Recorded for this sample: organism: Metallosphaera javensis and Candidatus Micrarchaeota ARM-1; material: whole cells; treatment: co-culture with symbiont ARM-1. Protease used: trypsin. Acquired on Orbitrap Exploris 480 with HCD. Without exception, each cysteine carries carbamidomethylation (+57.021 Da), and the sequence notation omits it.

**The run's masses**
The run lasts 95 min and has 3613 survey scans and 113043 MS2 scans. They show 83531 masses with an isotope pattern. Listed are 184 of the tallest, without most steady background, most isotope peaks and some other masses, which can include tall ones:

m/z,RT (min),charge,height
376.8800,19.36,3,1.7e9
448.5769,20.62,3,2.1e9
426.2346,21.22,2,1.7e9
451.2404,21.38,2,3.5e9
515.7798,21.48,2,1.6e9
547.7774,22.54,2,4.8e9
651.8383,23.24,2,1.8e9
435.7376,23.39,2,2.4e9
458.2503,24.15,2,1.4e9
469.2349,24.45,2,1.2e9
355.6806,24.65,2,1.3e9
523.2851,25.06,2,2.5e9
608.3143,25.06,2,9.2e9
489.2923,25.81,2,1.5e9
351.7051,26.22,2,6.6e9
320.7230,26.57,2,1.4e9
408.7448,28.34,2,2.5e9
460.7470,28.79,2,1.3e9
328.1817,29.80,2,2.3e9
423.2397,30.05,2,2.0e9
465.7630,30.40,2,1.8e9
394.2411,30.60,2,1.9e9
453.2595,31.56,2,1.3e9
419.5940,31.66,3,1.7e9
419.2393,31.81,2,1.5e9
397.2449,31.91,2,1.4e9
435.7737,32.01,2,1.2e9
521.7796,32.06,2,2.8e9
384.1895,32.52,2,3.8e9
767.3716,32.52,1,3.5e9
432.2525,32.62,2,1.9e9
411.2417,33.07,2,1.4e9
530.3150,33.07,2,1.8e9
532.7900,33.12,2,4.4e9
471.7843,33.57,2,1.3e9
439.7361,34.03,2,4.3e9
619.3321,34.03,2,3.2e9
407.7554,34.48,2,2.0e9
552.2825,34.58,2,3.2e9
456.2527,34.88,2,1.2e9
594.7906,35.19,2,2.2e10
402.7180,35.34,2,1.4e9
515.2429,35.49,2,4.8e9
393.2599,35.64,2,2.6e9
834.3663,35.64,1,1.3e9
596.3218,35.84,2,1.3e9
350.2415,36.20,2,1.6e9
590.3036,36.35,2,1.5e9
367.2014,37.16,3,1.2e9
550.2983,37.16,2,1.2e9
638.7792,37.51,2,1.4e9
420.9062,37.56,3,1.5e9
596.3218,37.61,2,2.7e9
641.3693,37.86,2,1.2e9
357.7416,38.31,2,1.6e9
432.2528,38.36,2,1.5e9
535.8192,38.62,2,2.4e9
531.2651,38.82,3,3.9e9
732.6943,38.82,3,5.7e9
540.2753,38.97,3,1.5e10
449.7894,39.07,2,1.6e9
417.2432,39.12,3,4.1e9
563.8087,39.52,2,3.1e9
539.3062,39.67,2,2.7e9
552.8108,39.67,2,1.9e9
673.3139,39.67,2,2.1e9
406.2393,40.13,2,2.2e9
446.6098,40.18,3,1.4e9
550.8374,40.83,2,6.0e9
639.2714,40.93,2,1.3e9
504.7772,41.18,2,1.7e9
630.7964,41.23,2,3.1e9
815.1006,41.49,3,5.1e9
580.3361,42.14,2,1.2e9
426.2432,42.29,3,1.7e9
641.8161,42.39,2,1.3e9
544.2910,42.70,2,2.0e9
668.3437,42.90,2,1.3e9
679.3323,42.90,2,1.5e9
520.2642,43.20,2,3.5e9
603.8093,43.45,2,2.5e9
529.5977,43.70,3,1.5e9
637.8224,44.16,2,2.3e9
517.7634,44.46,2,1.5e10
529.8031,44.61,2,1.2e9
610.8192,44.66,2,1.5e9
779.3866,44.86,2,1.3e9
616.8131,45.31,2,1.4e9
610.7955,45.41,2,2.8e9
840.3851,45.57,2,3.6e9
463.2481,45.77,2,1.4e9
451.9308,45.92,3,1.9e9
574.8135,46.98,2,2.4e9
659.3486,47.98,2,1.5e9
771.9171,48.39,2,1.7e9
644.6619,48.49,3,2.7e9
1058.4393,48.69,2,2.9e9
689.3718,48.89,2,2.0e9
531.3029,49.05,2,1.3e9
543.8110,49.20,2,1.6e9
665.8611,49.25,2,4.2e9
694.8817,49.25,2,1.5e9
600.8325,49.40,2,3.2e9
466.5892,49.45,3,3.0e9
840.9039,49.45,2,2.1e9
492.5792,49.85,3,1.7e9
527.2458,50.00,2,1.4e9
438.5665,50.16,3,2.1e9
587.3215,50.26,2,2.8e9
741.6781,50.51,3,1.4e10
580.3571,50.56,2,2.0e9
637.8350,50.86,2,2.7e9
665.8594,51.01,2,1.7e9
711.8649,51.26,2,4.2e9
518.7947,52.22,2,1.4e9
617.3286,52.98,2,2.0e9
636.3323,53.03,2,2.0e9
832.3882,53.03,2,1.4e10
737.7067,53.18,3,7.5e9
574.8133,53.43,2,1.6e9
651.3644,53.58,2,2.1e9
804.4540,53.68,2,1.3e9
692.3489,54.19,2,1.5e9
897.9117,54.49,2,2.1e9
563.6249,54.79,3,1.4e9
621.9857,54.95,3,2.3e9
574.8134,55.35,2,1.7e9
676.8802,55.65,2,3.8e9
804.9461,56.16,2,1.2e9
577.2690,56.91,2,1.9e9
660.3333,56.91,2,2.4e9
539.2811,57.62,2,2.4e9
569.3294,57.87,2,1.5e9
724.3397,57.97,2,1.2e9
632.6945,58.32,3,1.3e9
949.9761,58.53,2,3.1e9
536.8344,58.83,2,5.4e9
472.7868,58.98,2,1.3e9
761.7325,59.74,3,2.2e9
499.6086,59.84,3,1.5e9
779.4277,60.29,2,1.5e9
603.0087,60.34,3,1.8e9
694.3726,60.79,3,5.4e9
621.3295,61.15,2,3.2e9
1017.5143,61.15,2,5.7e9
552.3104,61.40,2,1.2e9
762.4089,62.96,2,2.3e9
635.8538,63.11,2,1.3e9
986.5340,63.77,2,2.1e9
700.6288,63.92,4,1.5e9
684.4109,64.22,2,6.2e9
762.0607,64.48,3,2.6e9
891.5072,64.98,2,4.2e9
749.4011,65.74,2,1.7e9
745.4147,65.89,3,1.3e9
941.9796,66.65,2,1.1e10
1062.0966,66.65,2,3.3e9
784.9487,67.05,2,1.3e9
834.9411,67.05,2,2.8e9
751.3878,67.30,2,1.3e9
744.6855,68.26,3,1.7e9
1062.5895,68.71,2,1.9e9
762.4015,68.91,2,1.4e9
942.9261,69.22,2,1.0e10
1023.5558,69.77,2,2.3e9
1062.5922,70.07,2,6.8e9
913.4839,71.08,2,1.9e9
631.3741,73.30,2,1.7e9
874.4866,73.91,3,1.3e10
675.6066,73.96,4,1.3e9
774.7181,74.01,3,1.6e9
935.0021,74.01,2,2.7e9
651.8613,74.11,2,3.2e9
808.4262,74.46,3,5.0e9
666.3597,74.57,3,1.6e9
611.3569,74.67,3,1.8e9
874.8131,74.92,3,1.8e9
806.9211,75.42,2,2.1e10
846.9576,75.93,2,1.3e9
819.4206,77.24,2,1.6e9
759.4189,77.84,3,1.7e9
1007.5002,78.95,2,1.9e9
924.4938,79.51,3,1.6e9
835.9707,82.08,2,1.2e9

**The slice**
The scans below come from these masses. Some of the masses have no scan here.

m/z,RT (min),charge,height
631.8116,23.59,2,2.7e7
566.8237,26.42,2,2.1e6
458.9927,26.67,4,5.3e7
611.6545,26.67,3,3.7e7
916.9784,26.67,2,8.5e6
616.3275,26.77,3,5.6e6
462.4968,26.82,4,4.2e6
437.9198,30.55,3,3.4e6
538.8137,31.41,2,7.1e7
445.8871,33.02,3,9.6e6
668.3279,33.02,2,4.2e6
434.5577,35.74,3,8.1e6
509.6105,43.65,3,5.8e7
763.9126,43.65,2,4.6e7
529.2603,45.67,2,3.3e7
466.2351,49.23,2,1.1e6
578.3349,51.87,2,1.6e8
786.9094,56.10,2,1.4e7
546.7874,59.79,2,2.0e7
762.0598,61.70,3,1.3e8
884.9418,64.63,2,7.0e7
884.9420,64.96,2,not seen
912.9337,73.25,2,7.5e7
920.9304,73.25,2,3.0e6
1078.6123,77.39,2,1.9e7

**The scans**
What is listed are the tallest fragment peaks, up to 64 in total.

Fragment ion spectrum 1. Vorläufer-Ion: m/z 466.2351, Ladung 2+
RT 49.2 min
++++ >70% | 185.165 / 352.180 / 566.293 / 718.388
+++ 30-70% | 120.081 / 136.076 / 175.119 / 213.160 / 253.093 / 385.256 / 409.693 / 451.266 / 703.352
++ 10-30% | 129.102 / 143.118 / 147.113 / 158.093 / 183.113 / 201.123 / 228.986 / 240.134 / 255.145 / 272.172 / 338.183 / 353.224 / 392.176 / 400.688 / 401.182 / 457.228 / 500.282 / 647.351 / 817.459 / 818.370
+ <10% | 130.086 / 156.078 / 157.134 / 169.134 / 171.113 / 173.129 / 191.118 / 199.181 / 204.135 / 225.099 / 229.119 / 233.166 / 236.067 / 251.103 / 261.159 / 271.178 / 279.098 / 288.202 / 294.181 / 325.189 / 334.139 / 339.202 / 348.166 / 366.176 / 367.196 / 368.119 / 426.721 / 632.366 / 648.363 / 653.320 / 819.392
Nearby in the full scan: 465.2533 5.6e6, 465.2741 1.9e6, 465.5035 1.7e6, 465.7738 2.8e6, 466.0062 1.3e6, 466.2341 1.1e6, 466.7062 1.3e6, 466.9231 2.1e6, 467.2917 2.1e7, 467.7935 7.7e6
Suggested sequence: LDHDYLR - 99%
Matched peaks: {"y5(2+)": 352.180, "y4": 566.293, "y1": 175.119, "y3": 451.266, "Imm-Y": 136.076, "y6(2+)": 409.693, "y5": 703.352, "internal-DH": 253.093, "y6-H2O(2+)": 400.688, "y1-NH3": 158.093, "a3": 338.183, "a2": 201.123, "p-H2O(2+)": 457.228, "y6-NH3(2+)": 401.182, "internal-DH-CO": 225.099, "y2": 288.202, "b3": 366.176, "internal-DHD": 368.119, "internal-DY": 279.098, "y2-NH3": 271.178, "internal-DY-CO": 251.103, "b3-H2O": 348.166, "b2": 229.119}

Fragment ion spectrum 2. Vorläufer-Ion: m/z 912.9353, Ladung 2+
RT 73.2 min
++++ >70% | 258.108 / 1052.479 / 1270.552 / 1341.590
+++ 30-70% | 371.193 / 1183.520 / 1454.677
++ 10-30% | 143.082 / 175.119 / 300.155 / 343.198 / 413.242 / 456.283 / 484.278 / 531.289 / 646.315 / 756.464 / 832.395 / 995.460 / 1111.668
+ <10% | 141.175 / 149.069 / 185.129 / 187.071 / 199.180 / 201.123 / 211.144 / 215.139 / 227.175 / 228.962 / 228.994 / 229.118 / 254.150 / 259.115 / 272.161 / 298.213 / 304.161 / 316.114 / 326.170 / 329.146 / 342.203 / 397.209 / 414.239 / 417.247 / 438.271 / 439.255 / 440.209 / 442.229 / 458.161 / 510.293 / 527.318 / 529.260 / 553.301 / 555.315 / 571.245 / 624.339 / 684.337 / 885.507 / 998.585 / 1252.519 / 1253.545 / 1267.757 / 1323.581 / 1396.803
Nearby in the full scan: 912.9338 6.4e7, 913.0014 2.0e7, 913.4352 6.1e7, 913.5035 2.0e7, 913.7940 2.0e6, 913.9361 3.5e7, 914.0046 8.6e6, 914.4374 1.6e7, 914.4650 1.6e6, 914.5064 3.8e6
Suggested sequence: AADLLASMGYWDNIER - 99%
Matched peaks: {"y11": 1341.590, "y10": 1270.552, "y8": 1052.479, "b3": 258.108, "b4": 371.193, "y9": 1183.520, "y12": 1454.677, "y4": 531.289, "a4": 343.198, "y6": 832.395, "y7": 995.460, "y1": 175.119, "b5": 484.278, "a5": 456.283, "b2": 143.082, "internal-ADL": 300.155, "y5": 646.315, "internal-ADLL": 413.242, "internal-DLL": 342.203, "internal-LL": 227.175, "internal-AD": 187.071, "internal-DL-CO": 201.123, "internal-DL": 229.118, "internal-LL-CO": 199.180, "y11-H2O": 1323.581, "y2": 304.161, "internal-LA": 185.129, "b6": 555.315, "y3": 417.247, "internal-LLA": 298.213, "b7-H2O": 624.339, "a6": 527.318, "internal-LAS": 272.161, "internal-LAS-H2O": 254.150}

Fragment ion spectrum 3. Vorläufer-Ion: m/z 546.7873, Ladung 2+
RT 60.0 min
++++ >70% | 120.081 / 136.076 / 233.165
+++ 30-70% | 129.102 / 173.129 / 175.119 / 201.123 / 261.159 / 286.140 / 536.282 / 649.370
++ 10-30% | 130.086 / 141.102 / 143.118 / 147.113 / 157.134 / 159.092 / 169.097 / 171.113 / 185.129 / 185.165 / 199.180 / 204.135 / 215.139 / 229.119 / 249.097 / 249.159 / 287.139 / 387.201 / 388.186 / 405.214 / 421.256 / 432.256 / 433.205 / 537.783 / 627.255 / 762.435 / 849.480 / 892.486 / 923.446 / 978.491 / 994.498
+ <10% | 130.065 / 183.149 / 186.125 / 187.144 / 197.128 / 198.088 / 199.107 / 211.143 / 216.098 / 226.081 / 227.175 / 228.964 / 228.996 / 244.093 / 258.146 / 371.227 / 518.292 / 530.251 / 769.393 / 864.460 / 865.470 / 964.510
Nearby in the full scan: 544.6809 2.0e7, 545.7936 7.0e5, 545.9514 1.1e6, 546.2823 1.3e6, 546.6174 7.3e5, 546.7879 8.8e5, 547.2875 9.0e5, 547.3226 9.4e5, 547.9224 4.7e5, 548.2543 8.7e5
Suggested sequence: QDSLIDVFR - 99%
Matched peaks: {"Imm-F": 120.081, "y1": 175.119, "y4": 536.282, "y5": 649.370, "p-H2O(2+)": 537.783, "y7": 849.480, "y3": 421.256, "b2-H2O": 226.081, "b2": 244.093, "y8": 964.510, "a2": 216.098}

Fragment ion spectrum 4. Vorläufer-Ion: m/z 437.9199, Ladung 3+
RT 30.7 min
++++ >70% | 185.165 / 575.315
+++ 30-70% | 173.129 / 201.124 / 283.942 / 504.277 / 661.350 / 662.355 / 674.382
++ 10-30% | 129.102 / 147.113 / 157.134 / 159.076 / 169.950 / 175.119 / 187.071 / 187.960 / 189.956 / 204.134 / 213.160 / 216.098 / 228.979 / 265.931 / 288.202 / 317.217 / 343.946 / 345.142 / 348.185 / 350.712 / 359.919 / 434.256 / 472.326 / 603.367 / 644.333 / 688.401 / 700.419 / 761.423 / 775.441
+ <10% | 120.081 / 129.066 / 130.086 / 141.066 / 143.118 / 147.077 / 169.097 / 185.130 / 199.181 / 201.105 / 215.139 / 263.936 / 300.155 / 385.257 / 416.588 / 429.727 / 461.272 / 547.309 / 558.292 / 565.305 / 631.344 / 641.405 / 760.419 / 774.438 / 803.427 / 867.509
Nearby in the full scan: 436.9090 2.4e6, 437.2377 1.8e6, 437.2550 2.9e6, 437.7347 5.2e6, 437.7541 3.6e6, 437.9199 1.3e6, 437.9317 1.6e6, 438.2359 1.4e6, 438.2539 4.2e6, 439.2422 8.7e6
Suggested sequence: M[+15.9949]ALLPEGAKPIR - 90%
Matched peaks: {"y2": 288.202, "y8(2+)": 434.256, "y1": 175.119, "y8": 867.509, "y3": 385.257, "y6": 641.405, "p-CH4SO(3+)": 416.588}

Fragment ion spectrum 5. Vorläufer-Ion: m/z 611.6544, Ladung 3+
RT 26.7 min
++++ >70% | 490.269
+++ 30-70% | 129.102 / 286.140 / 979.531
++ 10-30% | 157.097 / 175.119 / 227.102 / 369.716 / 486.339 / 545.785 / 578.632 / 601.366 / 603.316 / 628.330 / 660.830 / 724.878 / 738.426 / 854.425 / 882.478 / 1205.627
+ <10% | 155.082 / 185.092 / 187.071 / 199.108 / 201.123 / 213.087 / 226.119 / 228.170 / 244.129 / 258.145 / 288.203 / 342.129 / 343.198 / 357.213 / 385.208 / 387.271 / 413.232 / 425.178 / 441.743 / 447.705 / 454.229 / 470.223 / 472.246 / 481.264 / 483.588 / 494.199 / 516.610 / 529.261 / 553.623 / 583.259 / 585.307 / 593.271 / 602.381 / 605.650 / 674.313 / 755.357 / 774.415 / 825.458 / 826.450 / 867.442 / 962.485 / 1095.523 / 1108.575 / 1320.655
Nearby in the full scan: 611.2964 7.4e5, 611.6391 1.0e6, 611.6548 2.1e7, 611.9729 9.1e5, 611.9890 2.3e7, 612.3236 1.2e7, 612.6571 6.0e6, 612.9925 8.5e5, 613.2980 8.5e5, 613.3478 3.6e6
Suggested sequence: VGEVKDPEPGSHDVVIR - 99%
Matched peaks: {"y9(2+)": 490.269, "y9": 979.531, "b3": 286.140, "a2": 129.102, "y11(2+)": 603.316, "y5": 601.366, "b6": 628.330, "y11": 1205.627, "b2": 157.097, "y13(2+)": 724.878, "y4": 486.339, "y6(2+)": 369.716, "y8": 882.478, "b8": 854.425, "y16(3+)": 578.632, "y6": 738.426, "y1": 175.119, "y12(2+)": 660.830, "y10-H2O(2+)": 545.785, "internal-PE": 227.102, "internal-PE-CO": 199.108, "y9-H2O(2+)": 481.264, "internal-GE": 187.071, "y7(2+)": 413.232, "a4": 357.213, "y7": 825.458, "y8(2+)": 441.743, "internal-VK": 228.170, "internal-KDPE": 470.223, "b4": 385.208, "y16(2+)": 867.442, "y3": 387.271, "internal-DPE": 342.129, "internal-KD": 244.129, "internal-VKD": 343.198, "y14(2+)": 774.415, "y12": 1320.655, "a3": 258.145, "b13(2+)": 674.313, "y10": 1108.575, "internal-PGSHD": 494.199, "internal-DP": 213.087, "p-H2O(3+)": 605.650, "internal-PGSHDV": 593.271, "b11": 1095.523, "y14(3+)": 516.610, "y2": 288.203, "internal-DP-CO": 185.092, "internal-PG": 155.082}

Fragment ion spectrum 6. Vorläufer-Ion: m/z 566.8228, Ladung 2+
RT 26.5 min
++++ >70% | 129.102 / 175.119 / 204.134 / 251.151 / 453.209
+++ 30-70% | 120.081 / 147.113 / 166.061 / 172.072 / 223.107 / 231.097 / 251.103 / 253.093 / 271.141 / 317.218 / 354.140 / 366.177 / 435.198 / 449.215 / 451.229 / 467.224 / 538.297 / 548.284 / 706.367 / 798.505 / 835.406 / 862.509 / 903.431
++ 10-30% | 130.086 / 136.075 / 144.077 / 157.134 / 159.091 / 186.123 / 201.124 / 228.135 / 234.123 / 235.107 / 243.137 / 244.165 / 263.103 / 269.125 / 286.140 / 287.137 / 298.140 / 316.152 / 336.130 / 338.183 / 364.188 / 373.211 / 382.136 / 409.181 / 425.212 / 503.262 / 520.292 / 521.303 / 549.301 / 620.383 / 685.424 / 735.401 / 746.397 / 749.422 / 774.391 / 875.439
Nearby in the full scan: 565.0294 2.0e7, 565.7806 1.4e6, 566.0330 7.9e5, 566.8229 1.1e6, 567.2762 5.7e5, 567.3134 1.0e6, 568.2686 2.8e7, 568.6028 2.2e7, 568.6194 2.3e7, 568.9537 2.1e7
Suggested sequence: NGVLEVVM[+15.9949]KK - 95%
Matched peaks: {"y1-H2O": 129.102, "b2": 172.072, "b3": 271.141, "y7": 862.509, "y1": 147.113, "y7-CH4SO": 798.505, "y6": 749.422, "y1-NH3": 130.086, "y5": 620.383, "y6-CH4SO": 685.424, "a2": 144.077}

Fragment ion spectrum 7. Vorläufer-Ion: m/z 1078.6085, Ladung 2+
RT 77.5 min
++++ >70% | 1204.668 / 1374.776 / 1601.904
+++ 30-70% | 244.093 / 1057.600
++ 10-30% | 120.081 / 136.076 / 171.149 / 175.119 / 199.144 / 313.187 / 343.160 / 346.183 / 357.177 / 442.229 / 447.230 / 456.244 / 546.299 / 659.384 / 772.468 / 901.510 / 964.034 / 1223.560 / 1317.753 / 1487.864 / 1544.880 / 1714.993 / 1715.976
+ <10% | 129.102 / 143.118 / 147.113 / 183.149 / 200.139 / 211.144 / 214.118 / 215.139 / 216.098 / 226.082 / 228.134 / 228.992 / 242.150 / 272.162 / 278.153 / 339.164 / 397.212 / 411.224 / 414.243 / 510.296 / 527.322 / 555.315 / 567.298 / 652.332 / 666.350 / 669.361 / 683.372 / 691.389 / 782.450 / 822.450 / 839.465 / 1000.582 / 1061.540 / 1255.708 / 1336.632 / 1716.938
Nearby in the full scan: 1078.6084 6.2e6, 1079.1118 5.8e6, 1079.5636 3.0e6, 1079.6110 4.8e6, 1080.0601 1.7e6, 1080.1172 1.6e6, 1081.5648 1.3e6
Suggested sequence: no confident match

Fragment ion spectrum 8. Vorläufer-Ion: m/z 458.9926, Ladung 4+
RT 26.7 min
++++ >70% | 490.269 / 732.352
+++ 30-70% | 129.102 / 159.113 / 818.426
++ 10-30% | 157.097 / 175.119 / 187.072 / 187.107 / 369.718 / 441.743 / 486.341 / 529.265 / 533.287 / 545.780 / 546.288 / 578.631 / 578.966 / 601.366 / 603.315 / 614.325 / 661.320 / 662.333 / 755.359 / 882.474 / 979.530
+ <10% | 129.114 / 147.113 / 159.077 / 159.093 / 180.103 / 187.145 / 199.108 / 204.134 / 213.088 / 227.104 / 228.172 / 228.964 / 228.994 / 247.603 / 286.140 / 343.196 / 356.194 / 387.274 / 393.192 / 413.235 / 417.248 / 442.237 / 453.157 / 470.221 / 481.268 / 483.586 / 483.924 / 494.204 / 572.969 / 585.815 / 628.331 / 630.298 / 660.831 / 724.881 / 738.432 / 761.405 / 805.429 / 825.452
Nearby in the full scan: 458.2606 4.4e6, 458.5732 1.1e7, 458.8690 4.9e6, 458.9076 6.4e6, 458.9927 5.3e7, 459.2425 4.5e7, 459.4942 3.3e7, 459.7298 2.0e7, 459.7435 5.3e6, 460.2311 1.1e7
The same neutral mass as scan 5, in a different charge state and at about the same time. The peaks in common include that scan's y8, y8(2+), y9, y9(2+), y11(2+), y12(2+), y13(2+) and y16(3+).
Suggested sequence: VGEVKDPEPGSHDVVIR - 99%
Matched peaks: {"y9(2+)": 490.269, "a2": 129.102, "y9": 979.530, "b2": 157.097, "y5": 601.366, "y11(2+)": 603.315, "y16(3+) M+1": 578.966, "internal-GE": 187.072, "y1": 175.119, "y4": 486.341, "y6(2+)": 369.718, "y16(3+)": 578.631, "y10-H2O(2+)": 545.780, "y8": 882.474, "y8(2+)": 441.743, "internal-PE-CO": 199.108, "internal-PE": 227.104, "y12(2+)": 660.831, "y7(2+)": 413.235, "b3": 286.140, "y3": 387.274, "internal-GE-CO": 159.077, "y9-H2O(2+)": 481.268, "internal-VKD": 343.196, "internal-DP": 213.088, "y13(2+)": 724.881, "y6": 738.432, "internal-VK": 228.172, "y13(3+) M+1": 483.924, "y13(3+)": 483.586, "b6": 628.331, "y7": 825.452, "internal-KDPE": 470.221, "Imm-R": 129.114}

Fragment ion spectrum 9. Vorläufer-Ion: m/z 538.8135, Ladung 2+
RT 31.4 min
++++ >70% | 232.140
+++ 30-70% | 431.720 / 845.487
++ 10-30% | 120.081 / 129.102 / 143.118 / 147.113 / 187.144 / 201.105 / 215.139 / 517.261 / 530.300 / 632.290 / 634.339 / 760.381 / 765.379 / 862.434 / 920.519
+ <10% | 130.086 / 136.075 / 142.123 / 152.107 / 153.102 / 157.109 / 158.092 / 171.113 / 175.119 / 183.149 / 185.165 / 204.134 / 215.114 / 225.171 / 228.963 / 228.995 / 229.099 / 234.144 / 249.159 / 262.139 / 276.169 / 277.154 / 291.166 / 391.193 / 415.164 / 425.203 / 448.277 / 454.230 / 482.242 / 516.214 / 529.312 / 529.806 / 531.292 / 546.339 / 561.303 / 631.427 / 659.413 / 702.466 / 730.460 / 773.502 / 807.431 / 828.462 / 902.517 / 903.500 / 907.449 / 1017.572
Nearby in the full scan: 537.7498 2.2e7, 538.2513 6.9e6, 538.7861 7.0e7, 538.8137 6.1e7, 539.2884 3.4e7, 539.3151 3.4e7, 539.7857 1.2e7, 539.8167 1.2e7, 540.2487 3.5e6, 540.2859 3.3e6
Suggested sequence: RIYLLADGR - 99%
Matched peaks: {"y2": 232.140, "b7": 845.487, "p-NH3(2+)": 530.300, "y8": 920.519, "b7-NH3": 828.462, "y7": 807.431, "y1-H2O": 157.109, "y1-NH3": 158.092, "y1": 175.119, "y2-NH3": 215.114, "b6": 730.460, "b4": 546.339, "p-H2O(2+)": 529.806, "b8": 902.517, "a6": 702.466, "b4-NH3": 529.312, "y5": 531.292, "Imm-Y": 136.075, "y8-NH3": 903.500}
Probable second peptide in the scan: LTPMGETLSK, charge 2, m/z 538.79; its peaks: y1 147.113, b2 215.139, y2 234.144, y4 448.277, y6 634.339, y7 765.379, y8 862.434

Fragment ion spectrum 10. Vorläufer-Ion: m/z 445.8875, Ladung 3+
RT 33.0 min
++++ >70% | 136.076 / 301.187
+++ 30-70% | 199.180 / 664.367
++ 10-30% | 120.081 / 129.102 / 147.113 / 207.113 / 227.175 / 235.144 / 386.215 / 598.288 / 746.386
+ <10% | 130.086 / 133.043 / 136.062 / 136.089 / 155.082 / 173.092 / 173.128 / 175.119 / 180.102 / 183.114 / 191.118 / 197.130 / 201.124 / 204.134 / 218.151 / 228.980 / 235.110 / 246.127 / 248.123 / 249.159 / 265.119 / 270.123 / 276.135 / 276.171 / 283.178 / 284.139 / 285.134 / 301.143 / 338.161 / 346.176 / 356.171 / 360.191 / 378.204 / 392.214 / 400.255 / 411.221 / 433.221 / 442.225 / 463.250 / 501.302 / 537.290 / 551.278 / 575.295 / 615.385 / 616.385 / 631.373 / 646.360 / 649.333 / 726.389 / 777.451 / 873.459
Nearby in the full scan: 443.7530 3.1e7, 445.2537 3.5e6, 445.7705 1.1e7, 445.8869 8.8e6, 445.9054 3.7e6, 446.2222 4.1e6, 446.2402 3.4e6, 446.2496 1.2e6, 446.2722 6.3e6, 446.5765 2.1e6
Suggested sequence: AYAFHPWATGSK - 99%
Matched peaks: {"Imm-Y": 136.076, "y1-H2O": 129.102, "y7": 746.386, "y1": 147.113, "Imm-F": 120.081, "a2": 207.113, "y1-NH3": 130.086, "internal-AFH": 356.171, "y8(2+)": 442.225, "b2": 235.110, "y6": 649.333, "y5": 463.250, "y4": 392.214, "y8-H2O(2+)": 433.221, "y10(2+)": 551.278}

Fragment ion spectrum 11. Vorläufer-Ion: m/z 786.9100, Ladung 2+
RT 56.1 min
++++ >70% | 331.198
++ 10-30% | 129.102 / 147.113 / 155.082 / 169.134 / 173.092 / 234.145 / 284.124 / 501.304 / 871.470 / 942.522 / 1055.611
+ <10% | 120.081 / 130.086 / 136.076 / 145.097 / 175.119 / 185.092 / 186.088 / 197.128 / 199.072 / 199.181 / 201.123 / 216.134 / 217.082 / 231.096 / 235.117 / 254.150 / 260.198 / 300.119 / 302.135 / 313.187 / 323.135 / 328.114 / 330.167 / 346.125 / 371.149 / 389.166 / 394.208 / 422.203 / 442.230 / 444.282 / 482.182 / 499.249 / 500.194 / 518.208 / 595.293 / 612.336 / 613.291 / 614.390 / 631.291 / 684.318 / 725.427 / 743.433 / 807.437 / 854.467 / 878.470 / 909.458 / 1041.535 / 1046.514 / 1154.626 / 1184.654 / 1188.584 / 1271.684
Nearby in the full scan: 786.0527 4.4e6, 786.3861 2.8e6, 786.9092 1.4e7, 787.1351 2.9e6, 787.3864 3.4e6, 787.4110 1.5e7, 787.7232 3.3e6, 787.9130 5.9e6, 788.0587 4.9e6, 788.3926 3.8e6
Suggested sequence: no confident match

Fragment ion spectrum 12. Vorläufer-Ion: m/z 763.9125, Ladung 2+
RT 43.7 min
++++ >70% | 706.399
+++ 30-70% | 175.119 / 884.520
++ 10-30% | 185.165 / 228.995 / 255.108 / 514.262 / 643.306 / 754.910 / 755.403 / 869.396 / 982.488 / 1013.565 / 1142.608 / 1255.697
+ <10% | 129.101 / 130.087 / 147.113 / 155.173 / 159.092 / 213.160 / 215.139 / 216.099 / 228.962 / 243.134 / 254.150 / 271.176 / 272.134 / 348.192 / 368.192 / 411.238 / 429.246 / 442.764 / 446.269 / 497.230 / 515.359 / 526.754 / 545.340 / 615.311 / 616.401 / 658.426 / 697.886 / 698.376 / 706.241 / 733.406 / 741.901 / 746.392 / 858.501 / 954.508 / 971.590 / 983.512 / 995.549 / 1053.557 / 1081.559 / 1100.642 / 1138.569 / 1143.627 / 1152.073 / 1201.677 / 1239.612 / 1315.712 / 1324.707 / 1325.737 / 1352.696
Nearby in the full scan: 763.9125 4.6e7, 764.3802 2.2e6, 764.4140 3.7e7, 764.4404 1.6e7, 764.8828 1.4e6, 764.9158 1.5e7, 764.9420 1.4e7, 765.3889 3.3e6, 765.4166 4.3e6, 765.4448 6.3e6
Suggested sequence: DRLEEPEIVGTIR - 99%
Matched peaks: {"y12(2+)": 706.399, "y8": 884.520, "y1": 175.119, "p-NH3(2+)": 755.403, "b2-NH3": 255.108, "b5": 643.306, "y9": 1013.565, "internal-IV-CO": 185.165, "y11": 1255.697, "p-H2O(2+)": 754.910, "b7": 869.396, "b4": 514.262, "b8": 982.488, "y10": 1142.608, "a12": 1324.707, "b3-NH3": 368.192, "b12": 1352.696, "y4-NH3": 429.246, "b2": 272.134, "b9": 1081.559, "b11": 1239.612, "y6": 658.426, "internal-IV": 213.160, "b10": 1138.569, "y2-NH3": 271.176, "internal-LE": 243.134, "y12-NH3(2+)": 697.886, "y5": 545.340, "a9": 1053.557, "y4": 446.269, "a5": 615.311, "internal-TI": 215.139, "b4-NH3": 497.230, "y8(2+)": 442.764, "y9-H2O": 995.549}

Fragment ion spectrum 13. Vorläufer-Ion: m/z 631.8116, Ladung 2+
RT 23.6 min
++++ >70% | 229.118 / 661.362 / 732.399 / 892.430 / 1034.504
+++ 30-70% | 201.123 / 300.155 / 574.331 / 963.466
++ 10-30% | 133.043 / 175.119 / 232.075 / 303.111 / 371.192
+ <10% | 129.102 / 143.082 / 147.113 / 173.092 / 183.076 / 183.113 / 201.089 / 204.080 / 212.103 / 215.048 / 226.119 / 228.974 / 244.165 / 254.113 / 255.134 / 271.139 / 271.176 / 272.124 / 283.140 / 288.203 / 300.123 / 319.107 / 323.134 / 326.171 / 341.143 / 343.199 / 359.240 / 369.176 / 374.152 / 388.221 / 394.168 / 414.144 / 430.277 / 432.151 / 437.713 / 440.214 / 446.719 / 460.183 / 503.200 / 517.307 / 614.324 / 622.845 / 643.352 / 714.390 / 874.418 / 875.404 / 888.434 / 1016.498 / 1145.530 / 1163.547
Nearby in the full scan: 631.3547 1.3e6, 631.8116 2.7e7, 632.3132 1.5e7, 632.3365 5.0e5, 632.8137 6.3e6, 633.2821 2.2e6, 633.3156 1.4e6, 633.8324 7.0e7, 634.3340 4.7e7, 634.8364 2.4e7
Suggested sequence: VEAACASGSAALR - 99%
Matched peaks: {"y9": 892.430, "b2": 229.118, "y8": 732.399, "y7": 661.362, "y11": 1034.504, "y10": 963.466, "b3": 300.155, "a2": 201.123, "y6": 574.331, "Imm-C(cam)": 133.043, "y1": 175.119, "internal-AC": 232.075, "internal-AAC": 303.111, "b4": 371.192, "y9(2+)": 446.719, "y12": 1163.547, "y5": 517.307, "internal-AC-CO": 204.080, "internal-EAA": 272.124, "y4": 430.277, "a4": 343.199, "internal-EA": 201.089, "y9-H2O(2+)": 437.713, "y3": 359.240, "y9-NH3": 875.404, "internal-AA": 143.082, "y8-H2O": 714.390, "y9-H2O": 874.418, "y12-H2O": 1145.530, "y2": 288.203, "internal-EAAC": 432.151, "internal-CAS": 319.107, "internal-EA-CO": 173.092, "y2-NH3": 271.176, "internal-EAA-H2O": 254.113, "internal-AACA": 374.152, "y7-H2O": 643.352, "y11-H2O": 1016.498, "internal-EA-H2O": 183.076}

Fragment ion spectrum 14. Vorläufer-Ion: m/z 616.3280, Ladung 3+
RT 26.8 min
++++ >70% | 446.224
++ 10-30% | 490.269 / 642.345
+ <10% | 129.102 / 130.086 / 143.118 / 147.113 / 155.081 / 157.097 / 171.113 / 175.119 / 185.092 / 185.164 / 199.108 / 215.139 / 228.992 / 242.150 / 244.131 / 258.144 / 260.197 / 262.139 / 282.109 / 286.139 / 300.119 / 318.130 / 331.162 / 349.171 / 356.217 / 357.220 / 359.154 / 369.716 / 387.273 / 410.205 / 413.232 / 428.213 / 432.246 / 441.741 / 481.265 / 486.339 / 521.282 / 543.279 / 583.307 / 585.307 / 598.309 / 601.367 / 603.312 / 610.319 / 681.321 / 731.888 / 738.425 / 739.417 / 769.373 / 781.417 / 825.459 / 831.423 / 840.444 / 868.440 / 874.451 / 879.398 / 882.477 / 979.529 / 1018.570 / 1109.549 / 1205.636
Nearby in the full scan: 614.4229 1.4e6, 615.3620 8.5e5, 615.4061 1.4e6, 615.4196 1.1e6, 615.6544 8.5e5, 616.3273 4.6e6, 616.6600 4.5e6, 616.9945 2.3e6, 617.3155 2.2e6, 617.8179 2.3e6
Relative to scan 5, this peptide measures about 14.02 Da heavier. The peaks in common include scan 5's y7, y7(2+), y8, y8(2+), y9, y9(2+), y11 and y11(2+). Moved by the same mass, divided by the ion's charge: that scan's b6 to 642.345, b8 to 868.440, b11 to 1109.549, b13(2+) to 681.321, y13(2+) to 731.888.
Suggested sequence: VGEVK[+14.0157]DPEPGSHDVVIR - 55% / VGEVKD[+14.0157]PEPGSHDVVIR - 35%
The peaks do not settle the modification site.
Matched peaks (first sequence): {"y9(2+)": 490.269, "b6": 642.345, "b8": 868.440, "y5": 601.367, "y9": 979.529, "a2": 129.102, "y1": 175.119, "y6(2+)": 369.716, "y4": 486.339, "y6": 738.425, "y8": 882.477, "b3": 286.139, "y16(2+)": 874.451, "y7(2+)": 413.232, "y11(2+)": 603.312, "b2": 157.097, "b13(2+)": 681.321, "y9-H2O(2+)": 481.265, "y16(3+)": 583.307, "y13(2+)": 731.888, "y14(3+)": 521.282, "p-H2O(3+)": 610.319, "y11": 1205.636, "y7": 825.459, "y8(2+)": 441.741, "a3": 258.144, "b11": 1109.549, "y14(2+)": 781.417, "y3": 387.273, "a8": 840.444}

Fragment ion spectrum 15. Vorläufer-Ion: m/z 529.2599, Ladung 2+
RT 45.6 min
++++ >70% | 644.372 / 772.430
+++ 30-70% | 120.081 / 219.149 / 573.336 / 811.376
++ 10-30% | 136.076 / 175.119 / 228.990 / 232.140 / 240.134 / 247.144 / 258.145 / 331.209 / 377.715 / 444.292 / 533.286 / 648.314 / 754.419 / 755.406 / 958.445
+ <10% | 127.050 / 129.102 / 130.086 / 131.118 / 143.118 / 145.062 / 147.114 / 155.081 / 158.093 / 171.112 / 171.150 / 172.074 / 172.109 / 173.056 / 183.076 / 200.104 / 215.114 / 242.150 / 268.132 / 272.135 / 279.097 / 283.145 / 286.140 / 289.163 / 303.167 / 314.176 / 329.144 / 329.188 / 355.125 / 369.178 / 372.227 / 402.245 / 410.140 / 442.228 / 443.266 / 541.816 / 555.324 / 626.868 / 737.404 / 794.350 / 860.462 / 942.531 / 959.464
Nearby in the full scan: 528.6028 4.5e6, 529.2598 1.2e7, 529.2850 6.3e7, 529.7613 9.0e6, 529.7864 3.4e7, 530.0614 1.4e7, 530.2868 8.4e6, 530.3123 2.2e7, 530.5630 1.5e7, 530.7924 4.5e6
Suggested sequence: VFYDMINR - 99%
Matched peaks: {"y6": 811.376, "Imm-F": 120.081, "a2": 219.149, "y5": 648.314, "y4": 533.286, "Imm-Y": 136.076, "y1": 175.119, "y7": 958.445, "b2": 247.144, "y2-NH3": 272.135, "y3": 402.245, "y1-NH3": 158.093, "internal-YDM": 410.140, "y2": 289.163, "y6-NH3": 794.350}

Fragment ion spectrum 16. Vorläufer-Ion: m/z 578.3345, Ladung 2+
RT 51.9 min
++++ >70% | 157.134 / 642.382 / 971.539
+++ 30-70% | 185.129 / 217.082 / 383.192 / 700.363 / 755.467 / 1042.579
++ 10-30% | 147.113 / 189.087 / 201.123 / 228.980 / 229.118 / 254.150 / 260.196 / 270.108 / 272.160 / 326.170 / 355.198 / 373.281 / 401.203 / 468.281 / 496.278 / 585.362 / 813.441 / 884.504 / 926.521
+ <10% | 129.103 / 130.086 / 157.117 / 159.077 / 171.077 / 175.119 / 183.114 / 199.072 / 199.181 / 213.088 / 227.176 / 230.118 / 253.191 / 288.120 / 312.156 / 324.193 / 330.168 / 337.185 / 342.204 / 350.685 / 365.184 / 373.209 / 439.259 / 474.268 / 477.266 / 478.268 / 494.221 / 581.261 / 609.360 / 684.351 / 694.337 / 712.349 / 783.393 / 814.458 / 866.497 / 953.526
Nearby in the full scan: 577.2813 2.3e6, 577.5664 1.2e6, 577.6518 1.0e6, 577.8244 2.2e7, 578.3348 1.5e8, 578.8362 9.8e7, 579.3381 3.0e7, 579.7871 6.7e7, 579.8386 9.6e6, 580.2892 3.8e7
Suggested sequence: LASEIGPDLLK - 99%
Matched peaks: {"y6": 642.382, "a2": 157.134, "y9": 971.539, "b2": 185.129, "y7": 755.467, "b4-H2O": 383.192, "y10": 1042.579, "internal-SE": 217.082, "y5": 585.362, "internal-GPD": 270.108, "internal-DL": 229.118, "internal-DL-CO": 201.123, "internal-SE-CO": 189.087, "y1": 147.113, "b5-H2O": 496.278, "y8": 884.504, "b3": 272.160, "b4": 401.203, "internal-PDL": 326.170, "y3": 373.281, "y2": 260.196, "b3-H2O": 254.150, "internal-ASE": 288.120, "internal-DLL": 342.204, "y1-H2O": 129.103, "internal-SE-H2O": 199.072, "internal-SEI": 330.168, "internal-LL-CO": 199.181, "y1-NH3": 130.086, "y8-H2O": 866.497, "internal-PD": 213.088, "internal-SEI-H2O": 312.156, "a4": 373.209, "internal-LL": 227.176, "y9-H2O": 953.526, "internal-PDLL": 439.259, "internal-AS": 159.077, "b8": 783.393, "y9-H2O(2+)": 477.266}

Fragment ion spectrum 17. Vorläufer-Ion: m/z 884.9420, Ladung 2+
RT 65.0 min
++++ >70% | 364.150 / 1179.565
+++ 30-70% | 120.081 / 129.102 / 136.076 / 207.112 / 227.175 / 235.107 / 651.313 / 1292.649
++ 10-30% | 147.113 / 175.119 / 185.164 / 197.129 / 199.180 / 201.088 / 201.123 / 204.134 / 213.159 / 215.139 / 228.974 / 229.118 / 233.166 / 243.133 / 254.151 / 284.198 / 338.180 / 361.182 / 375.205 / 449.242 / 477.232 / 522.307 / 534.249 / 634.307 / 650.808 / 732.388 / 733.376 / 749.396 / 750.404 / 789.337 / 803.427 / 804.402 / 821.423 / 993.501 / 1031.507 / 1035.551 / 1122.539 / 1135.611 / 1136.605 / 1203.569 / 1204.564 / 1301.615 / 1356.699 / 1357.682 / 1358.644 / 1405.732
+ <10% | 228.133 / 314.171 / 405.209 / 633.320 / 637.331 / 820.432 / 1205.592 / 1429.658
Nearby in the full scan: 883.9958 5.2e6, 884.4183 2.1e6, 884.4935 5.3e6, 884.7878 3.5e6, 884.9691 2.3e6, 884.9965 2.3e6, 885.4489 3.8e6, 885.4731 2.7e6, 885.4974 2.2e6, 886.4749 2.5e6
Suggested sequence: YAEIIGENELDAIYR - 99%
Matched peaks: {"y10": 1179.565, "b3": 364.150, "y11": 1292.649, "Imm-Y": 136.076, "b2": 235.107, "internal-II": 227.175, "a2": 207.112, "y4": 522.307, "y1": 175.119, "internal-II-CO": 199.180, "y8": 993.501, "internal-EI-CO": 215.139, "internal-LD-CO": 201.123, "b4": 477.232, "y9": 1122.539, "a4": 449.242, "y12": 1405.732, "internal-EI": 243.133, "y2": 338.180, "internal-LD": 229.118, "internal-AE": 201.088, "internal-IIG": 284.198, "internal-AEI": 314.171, "y5": 637.331}

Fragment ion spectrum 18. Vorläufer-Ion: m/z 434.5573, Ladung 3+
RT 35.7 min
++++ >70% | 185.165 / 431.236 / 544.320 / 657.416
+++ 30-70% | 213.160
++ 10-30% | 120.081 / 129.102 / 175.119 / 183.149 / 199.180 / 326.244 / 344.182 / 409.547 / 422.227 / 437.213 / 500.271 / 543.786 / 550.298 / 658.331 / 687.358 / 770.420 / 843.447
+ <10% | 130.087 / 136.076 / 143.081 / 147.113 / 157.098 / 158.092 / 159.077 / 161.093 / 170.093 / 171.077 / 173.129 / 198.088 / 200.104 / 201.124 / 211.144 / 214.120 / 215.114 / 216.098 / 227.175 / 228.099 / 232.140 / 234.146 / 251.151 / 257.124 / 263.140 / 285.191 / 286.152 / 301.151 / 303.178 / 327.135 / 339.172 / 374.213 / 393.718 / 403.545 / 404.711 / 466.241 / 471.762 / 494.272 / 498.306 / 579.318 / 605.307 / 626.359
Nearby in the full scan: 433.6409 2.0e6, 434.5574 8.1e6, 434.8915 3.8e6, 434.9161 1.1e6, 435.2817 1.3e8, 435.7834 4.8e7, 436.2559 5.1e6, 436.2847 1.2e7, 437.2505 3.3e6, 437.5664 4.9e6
Suggested sequence: GGTSGVGVHLFDR - 99%
Matched peaks: {"y1": 175.119, "y5": 687.358, "y4": 550.298, "y5(2+)": 344.182, "y3": 437.213, "y7": 843.447, "y7(2+)": 422.227, "Imm-F": 120.081, "y9(2+)": 500.271, "y10(2+)": 543.786, "y8(2+)": 471.762, "y1-NH3": 158.092, "internal-SGVG": 301.151, "b3-H2O": 198.088, "b3": 216.098, "y6(2+)": 393.718, "internal-GVG": 214.120}

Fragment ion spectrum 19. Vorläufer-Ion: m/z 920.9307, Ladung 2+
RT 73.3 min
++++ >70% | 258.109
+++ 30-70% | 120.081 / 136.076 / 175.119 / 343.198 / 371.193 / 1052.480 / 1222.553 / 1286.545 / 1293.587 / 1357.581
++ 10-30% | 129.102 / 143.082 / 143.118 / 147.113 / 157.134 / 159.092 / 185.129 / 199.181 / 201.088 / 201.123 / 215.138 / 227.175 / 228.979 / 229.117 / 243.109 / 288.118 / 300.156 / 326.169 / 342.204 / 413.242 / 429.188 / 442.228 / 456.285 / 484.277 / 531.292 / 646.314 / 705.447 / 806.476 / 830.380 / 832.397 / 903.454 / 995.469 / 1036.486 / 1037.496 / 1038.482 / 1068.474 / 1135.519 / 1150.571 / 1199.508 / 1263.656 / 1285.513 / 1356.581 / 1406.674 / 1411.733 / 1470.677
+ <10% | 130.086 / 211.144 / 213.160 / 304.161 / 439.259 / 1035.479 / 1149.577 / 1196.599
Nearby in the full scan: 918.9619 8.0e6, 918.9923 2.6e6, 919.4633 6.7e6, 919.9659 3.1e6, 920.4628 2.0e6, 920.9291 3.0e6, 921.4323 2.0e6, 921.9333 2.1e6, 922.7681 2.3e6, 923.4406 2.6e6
Compared with scan 2, the neutral mass is about 15.99 Da heavier. Recurring here: scan 2's b5, y1, y2, y4, y5, y6, y7 and y8. Shifted by that mass: scan 2's y9 to 1199.508, y10 to 1286.545, y11 to 1357.581, y12 to 1470.677.
Suggested sequence: AADLLASM[+15.9949]GYWDNIER - 99%
Matched peaks: {"b3": 258.109, "y11": 1357.581, "y11-CH4SO": 1293.587, "y10": 1286.545, "b4": 371.193, "y1": 175.119, "y10-CH4SO": 1222.553, "y8": 1052.480, "a4": 343.198, "Imm-Y": 136.076, "y4": 531.292, "y6": 832.397, "b5": 484.277, "internal-DL-CO": 201.123, "internal-ADL": 300.156, "y9": 1199.508, "internal-LL-CO": 199.181, "internal-DL": 229.117, "b2": 143.082, "y5": 646.314, "y7": 995.469, "y12": 1470.677, "internal-LL": 227.175, "y12-CH4SO": 1406.674, "Imm-W": 159.092, "a5": 456.285, "internal-ADLL": 413.242, "internal-LA": 185.129, "y9-CH4SO": 1135.519, "internal-DLL": 342.204, "internal-LA-CO": 157.134, "y2": 304.161}

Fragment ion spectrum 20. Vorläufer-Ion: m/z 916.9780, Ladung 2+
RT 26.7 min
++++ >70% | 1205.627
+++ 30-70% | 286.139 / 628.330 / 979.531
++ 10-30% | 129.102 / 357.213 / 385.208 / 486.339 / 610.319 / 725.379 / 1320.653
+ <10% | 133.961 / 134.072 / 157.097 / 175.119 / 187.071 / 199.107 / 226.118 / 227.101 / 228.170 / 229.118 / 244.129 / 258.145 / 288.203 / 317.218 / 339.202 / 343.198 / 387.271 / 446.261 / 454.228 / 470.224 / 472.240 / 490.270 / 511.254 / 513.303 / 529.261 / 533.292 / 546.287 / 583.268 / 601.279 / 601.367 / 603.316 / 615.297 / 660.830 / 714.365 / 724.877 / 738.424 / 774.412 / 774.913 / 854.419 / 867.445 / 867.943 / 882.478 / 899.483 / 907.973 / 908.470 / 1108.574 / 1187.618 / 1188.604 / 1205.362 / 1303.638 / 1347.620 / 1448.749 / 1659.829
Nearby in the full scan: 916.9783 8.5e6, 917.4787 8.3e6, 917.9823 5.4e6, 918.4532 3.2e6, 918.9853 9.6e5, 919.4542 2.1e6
Same neutral mass as scan 5, in a different charge state and at about the same time. Shared peaks include that scan's y10, y11, y11(2+), y12, y12(2+), y13(2+), y14(2+) and y16(2+).
Suggested sequence: VGEVKDPEPGSHDVVIR - 99%
Matched peaks: {"y11": 1205.627, "b3": 286.139, "y9": 979.531, "b6": 628.330, "y12": 1320.653, "a2": 129.102, "b4": 385.208, "b6-H2O": 610.319, "a4": 357.213, "y4": 486.339, "b7": 725.379, "y13(2+)": 724.877, "internal-VK": 228.170, "y1": 175.119, "b2": 157.097, "y13": 1448.749, "b8": 854.419, "y9(2+)": 490.270, "y11(2+)": 603.316, "y14(2+) M+1": 774.913, "p-NH3(2+)": 908.470, "y14(2+)": 774.412, "internal-VKD": 343.198, "b5": 513.303, "internal-KD": 244.129, "y10": 1108.574, "p-H2O(2+)": 907.973, "y11-NH3": 1188.604, "y3": 387.271, "a3": 258.145, "internal-KDPE": 470.224, "y6": 738.424, "y16(2+) M+1": 867.943, "y2": 288.203, "internal-EVKD": 472.240, "y8": 882.478, "internal-GE": 187.071, "internal-EV": 229.118, "y12(2+)": 660.830, "y5": 601.367, "b13": 1347.620, "y16(2+)": 867.445, "y11-H2O": 1187.618, "y12-NH3": 1303.638, "y15-NH3": 1659.829, "internal-PE": 227.101, "internal-PE-CO": 199.107}

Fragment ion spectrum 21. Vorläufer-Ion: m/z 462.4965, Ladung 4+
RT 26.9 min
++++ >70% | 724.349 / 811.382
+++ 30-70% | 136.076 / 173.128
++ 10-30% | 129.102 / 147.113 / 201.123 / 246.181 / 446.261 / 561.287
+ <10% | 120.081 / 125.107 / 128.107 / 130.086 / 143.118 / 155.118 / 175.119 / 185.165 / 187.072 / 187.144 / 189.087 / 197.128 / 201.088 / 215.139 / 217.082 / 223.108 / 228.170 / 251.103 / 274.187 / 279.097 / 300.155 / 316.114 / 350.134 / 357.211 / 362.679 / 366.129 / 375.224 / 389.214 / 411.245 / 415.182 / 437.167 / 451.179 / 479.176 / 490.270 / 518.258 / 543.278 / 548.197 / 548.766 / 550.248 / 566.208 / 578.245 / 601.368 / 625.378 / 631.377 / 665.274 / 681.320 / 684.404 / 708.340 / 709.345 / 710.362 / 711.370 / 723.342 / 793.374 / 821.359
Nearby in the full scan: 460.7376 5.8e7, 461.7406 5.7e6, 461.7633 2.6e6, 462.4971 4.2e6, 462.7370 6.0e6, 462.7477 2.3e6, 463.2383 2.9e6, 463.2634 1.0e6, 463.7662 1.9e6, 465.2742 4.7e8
Suggested sequence: no reliable match

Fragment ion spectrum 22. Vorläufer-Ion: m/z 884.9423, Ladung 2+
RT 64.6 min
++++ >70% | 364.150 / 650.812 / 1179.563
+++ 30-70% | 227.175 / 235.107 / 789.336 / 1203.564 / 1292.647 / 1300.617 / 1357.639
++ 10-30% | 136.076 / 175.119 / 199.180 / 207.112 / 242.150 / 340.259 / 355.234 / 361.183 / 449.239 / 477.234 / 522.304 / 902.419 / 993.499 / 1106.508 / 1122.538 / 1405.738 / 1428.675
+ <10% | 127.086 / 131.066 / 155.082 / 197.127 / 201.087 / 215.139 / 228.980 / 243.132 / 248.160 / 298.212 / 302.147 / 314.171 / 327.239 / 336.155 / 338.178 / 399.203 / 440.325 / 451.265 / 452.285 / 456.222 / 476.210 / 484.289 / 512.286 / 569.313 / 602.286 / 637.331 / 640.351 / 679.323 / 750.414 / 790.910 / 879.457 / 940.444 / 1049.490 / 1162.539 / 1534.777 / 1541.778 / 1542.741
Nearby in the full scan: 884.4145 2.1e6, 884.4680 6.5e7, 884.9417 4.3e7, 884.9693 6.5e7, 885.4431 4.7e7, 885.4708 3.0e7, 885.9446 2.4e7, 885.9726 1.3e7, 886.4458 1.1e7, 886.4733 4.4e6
The same precursor as scan 17 and at about the same time. The peaks in common include scan 17's y2, y4, y5, y8, y9, y10, y11 and y12.
Suggested sequence: YAEIIGENELDAIYR - 99%
Matched peaks: {"y10": 1179.563, "b3": 364.150, "y11": 1292.647, "internal-II": 227.175, "b2": 235.107, "internal-II-CO": 199.180, "b4": 477.234, "a2": 207.112, "y4": 522.304, "Imm-Y": 136.076, "y8": 993.499, "a4": 449.239, "y9": 1122.538, "y12": 1405.738, "y1": 175.119, "internal-EI-CO": 215.139, "y6": 750.414, "internal-AEI": 314.171, "y5": 637.331, "internal-EI": 243.132, "y7": 879.457, "internal-AE": 201.087, "y2": 338.178, "y10-NH3": 1162.539, "a3": 336.155, "y3": 451.265, "y13": 1534.777}

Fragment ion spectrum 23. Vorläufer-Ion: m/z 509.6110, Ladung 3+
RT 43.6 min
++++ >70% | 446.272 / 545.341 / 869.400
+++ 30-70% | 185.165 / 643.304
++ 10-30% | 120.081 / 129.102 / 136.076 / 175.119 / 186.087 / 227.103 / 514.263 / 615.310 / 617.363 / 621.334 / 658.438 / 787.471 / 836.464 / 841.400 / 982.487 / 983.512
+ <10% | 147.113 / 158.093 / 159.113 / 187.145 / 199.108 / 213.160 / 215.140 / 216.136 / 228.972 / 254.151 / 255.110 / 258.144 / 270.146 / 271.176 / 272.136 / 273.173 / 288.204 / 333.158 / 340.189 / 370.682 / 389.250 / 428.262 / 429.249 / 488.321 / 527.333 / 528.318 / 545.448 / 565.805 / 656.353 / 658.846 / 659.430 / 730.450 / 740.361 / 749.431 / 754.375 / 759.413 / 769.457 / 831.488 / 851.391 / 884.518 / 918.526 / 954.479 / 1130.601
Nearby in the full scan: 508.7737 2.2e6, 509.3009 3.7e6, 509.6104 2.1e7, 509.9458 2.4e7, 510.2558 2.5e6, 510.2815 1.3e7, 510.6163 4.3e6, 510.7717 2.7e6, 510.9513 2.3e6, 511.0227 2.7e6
Same neutral mass as scan 12, in a different charge state and at about the same time. The peaks in common include that scan's b4, b5, b7, b8, y1, y4, y5 and y8.
Suggested sequence: DRLEEPEIVGTIR - 99%
Matched peaks: {"b7": 869.400, "y4": 446.272, "y5": 545.341, "b5": 643.304, "internal-IV-CO": 185.165, "y1": 175.119, "b8": 982.487, "a7": 841.400, "internal-EP": 227.103, "b4": 514.263, "a5": 615.310, "y7": 787.471, "internal-EP-CO": 199.108, "y3": 389.250, "y4-H2O": 428.262, "internal-IV": 213.160, "y2-NH3": 271.176, "y7-H2O": 769.457, "b7-H2O": 851.391, "y4-NH3": 429.249, "internal-TI-CO": 187.145, "y1-NH3": 158.093, "b6(2+)": 370.682, "b6": 740.361, "y8": 884.518, "b2": 272.136, "y5-NH3": 528.318, "internal-TI": 215.140, "y5-H2O": 527.333, "y5(2+)": 273.173, "b2-NH3": 255.110, "y2": 288.204, "internal-PEI": 340.189, "internal-VGT": 258.144}

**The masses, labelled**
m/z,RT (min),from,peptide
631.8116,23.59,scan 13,VEAACASGSAALR
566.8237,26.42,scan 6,NGVLEVVM[+15.9949]KK
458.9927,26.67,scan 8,VGEVKDPEPGSHDVVIR
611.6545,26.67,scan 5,VGEVKDPEPGSHDVVIR
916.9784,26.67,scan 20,VGEVKDPEPGSHDVVIR
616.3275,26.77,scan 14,VGEVK[+14.0157]DPEPGSHDVVIR (site uncertain)
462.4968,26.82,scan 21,unknown
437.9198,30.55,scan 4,M[+15.9949]ALLPEGAKPIR
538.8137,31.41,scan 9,RIYLLADGR
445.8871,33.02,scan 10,AYAFHPWATGSK
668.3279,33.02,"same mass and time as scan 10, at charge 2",AYAFHPWATGSK
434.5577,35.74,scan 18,GGTSGVGVHLFDR
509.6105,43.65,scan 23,DRLEEPEIVGTIR
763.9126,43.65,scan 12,DRLEEPEIVGTIR
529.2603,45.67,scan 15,VFYDMINR
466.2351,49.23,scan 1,LDHDYLR
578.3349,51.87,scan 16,LASEIGPDLLK
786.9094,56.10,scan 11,unknown
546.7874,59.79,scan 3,QDSLIDVFR
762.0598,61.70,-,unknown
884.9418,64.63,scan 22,YAEIIGENELDAIYR
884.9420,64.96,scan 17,YAEIIGENELDAIYR
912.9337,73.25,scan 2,AADLLASMGYWDNIER
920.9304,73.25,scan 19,AADLLASM[+15.9949]GYWDNIER
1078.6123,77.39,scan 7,unknown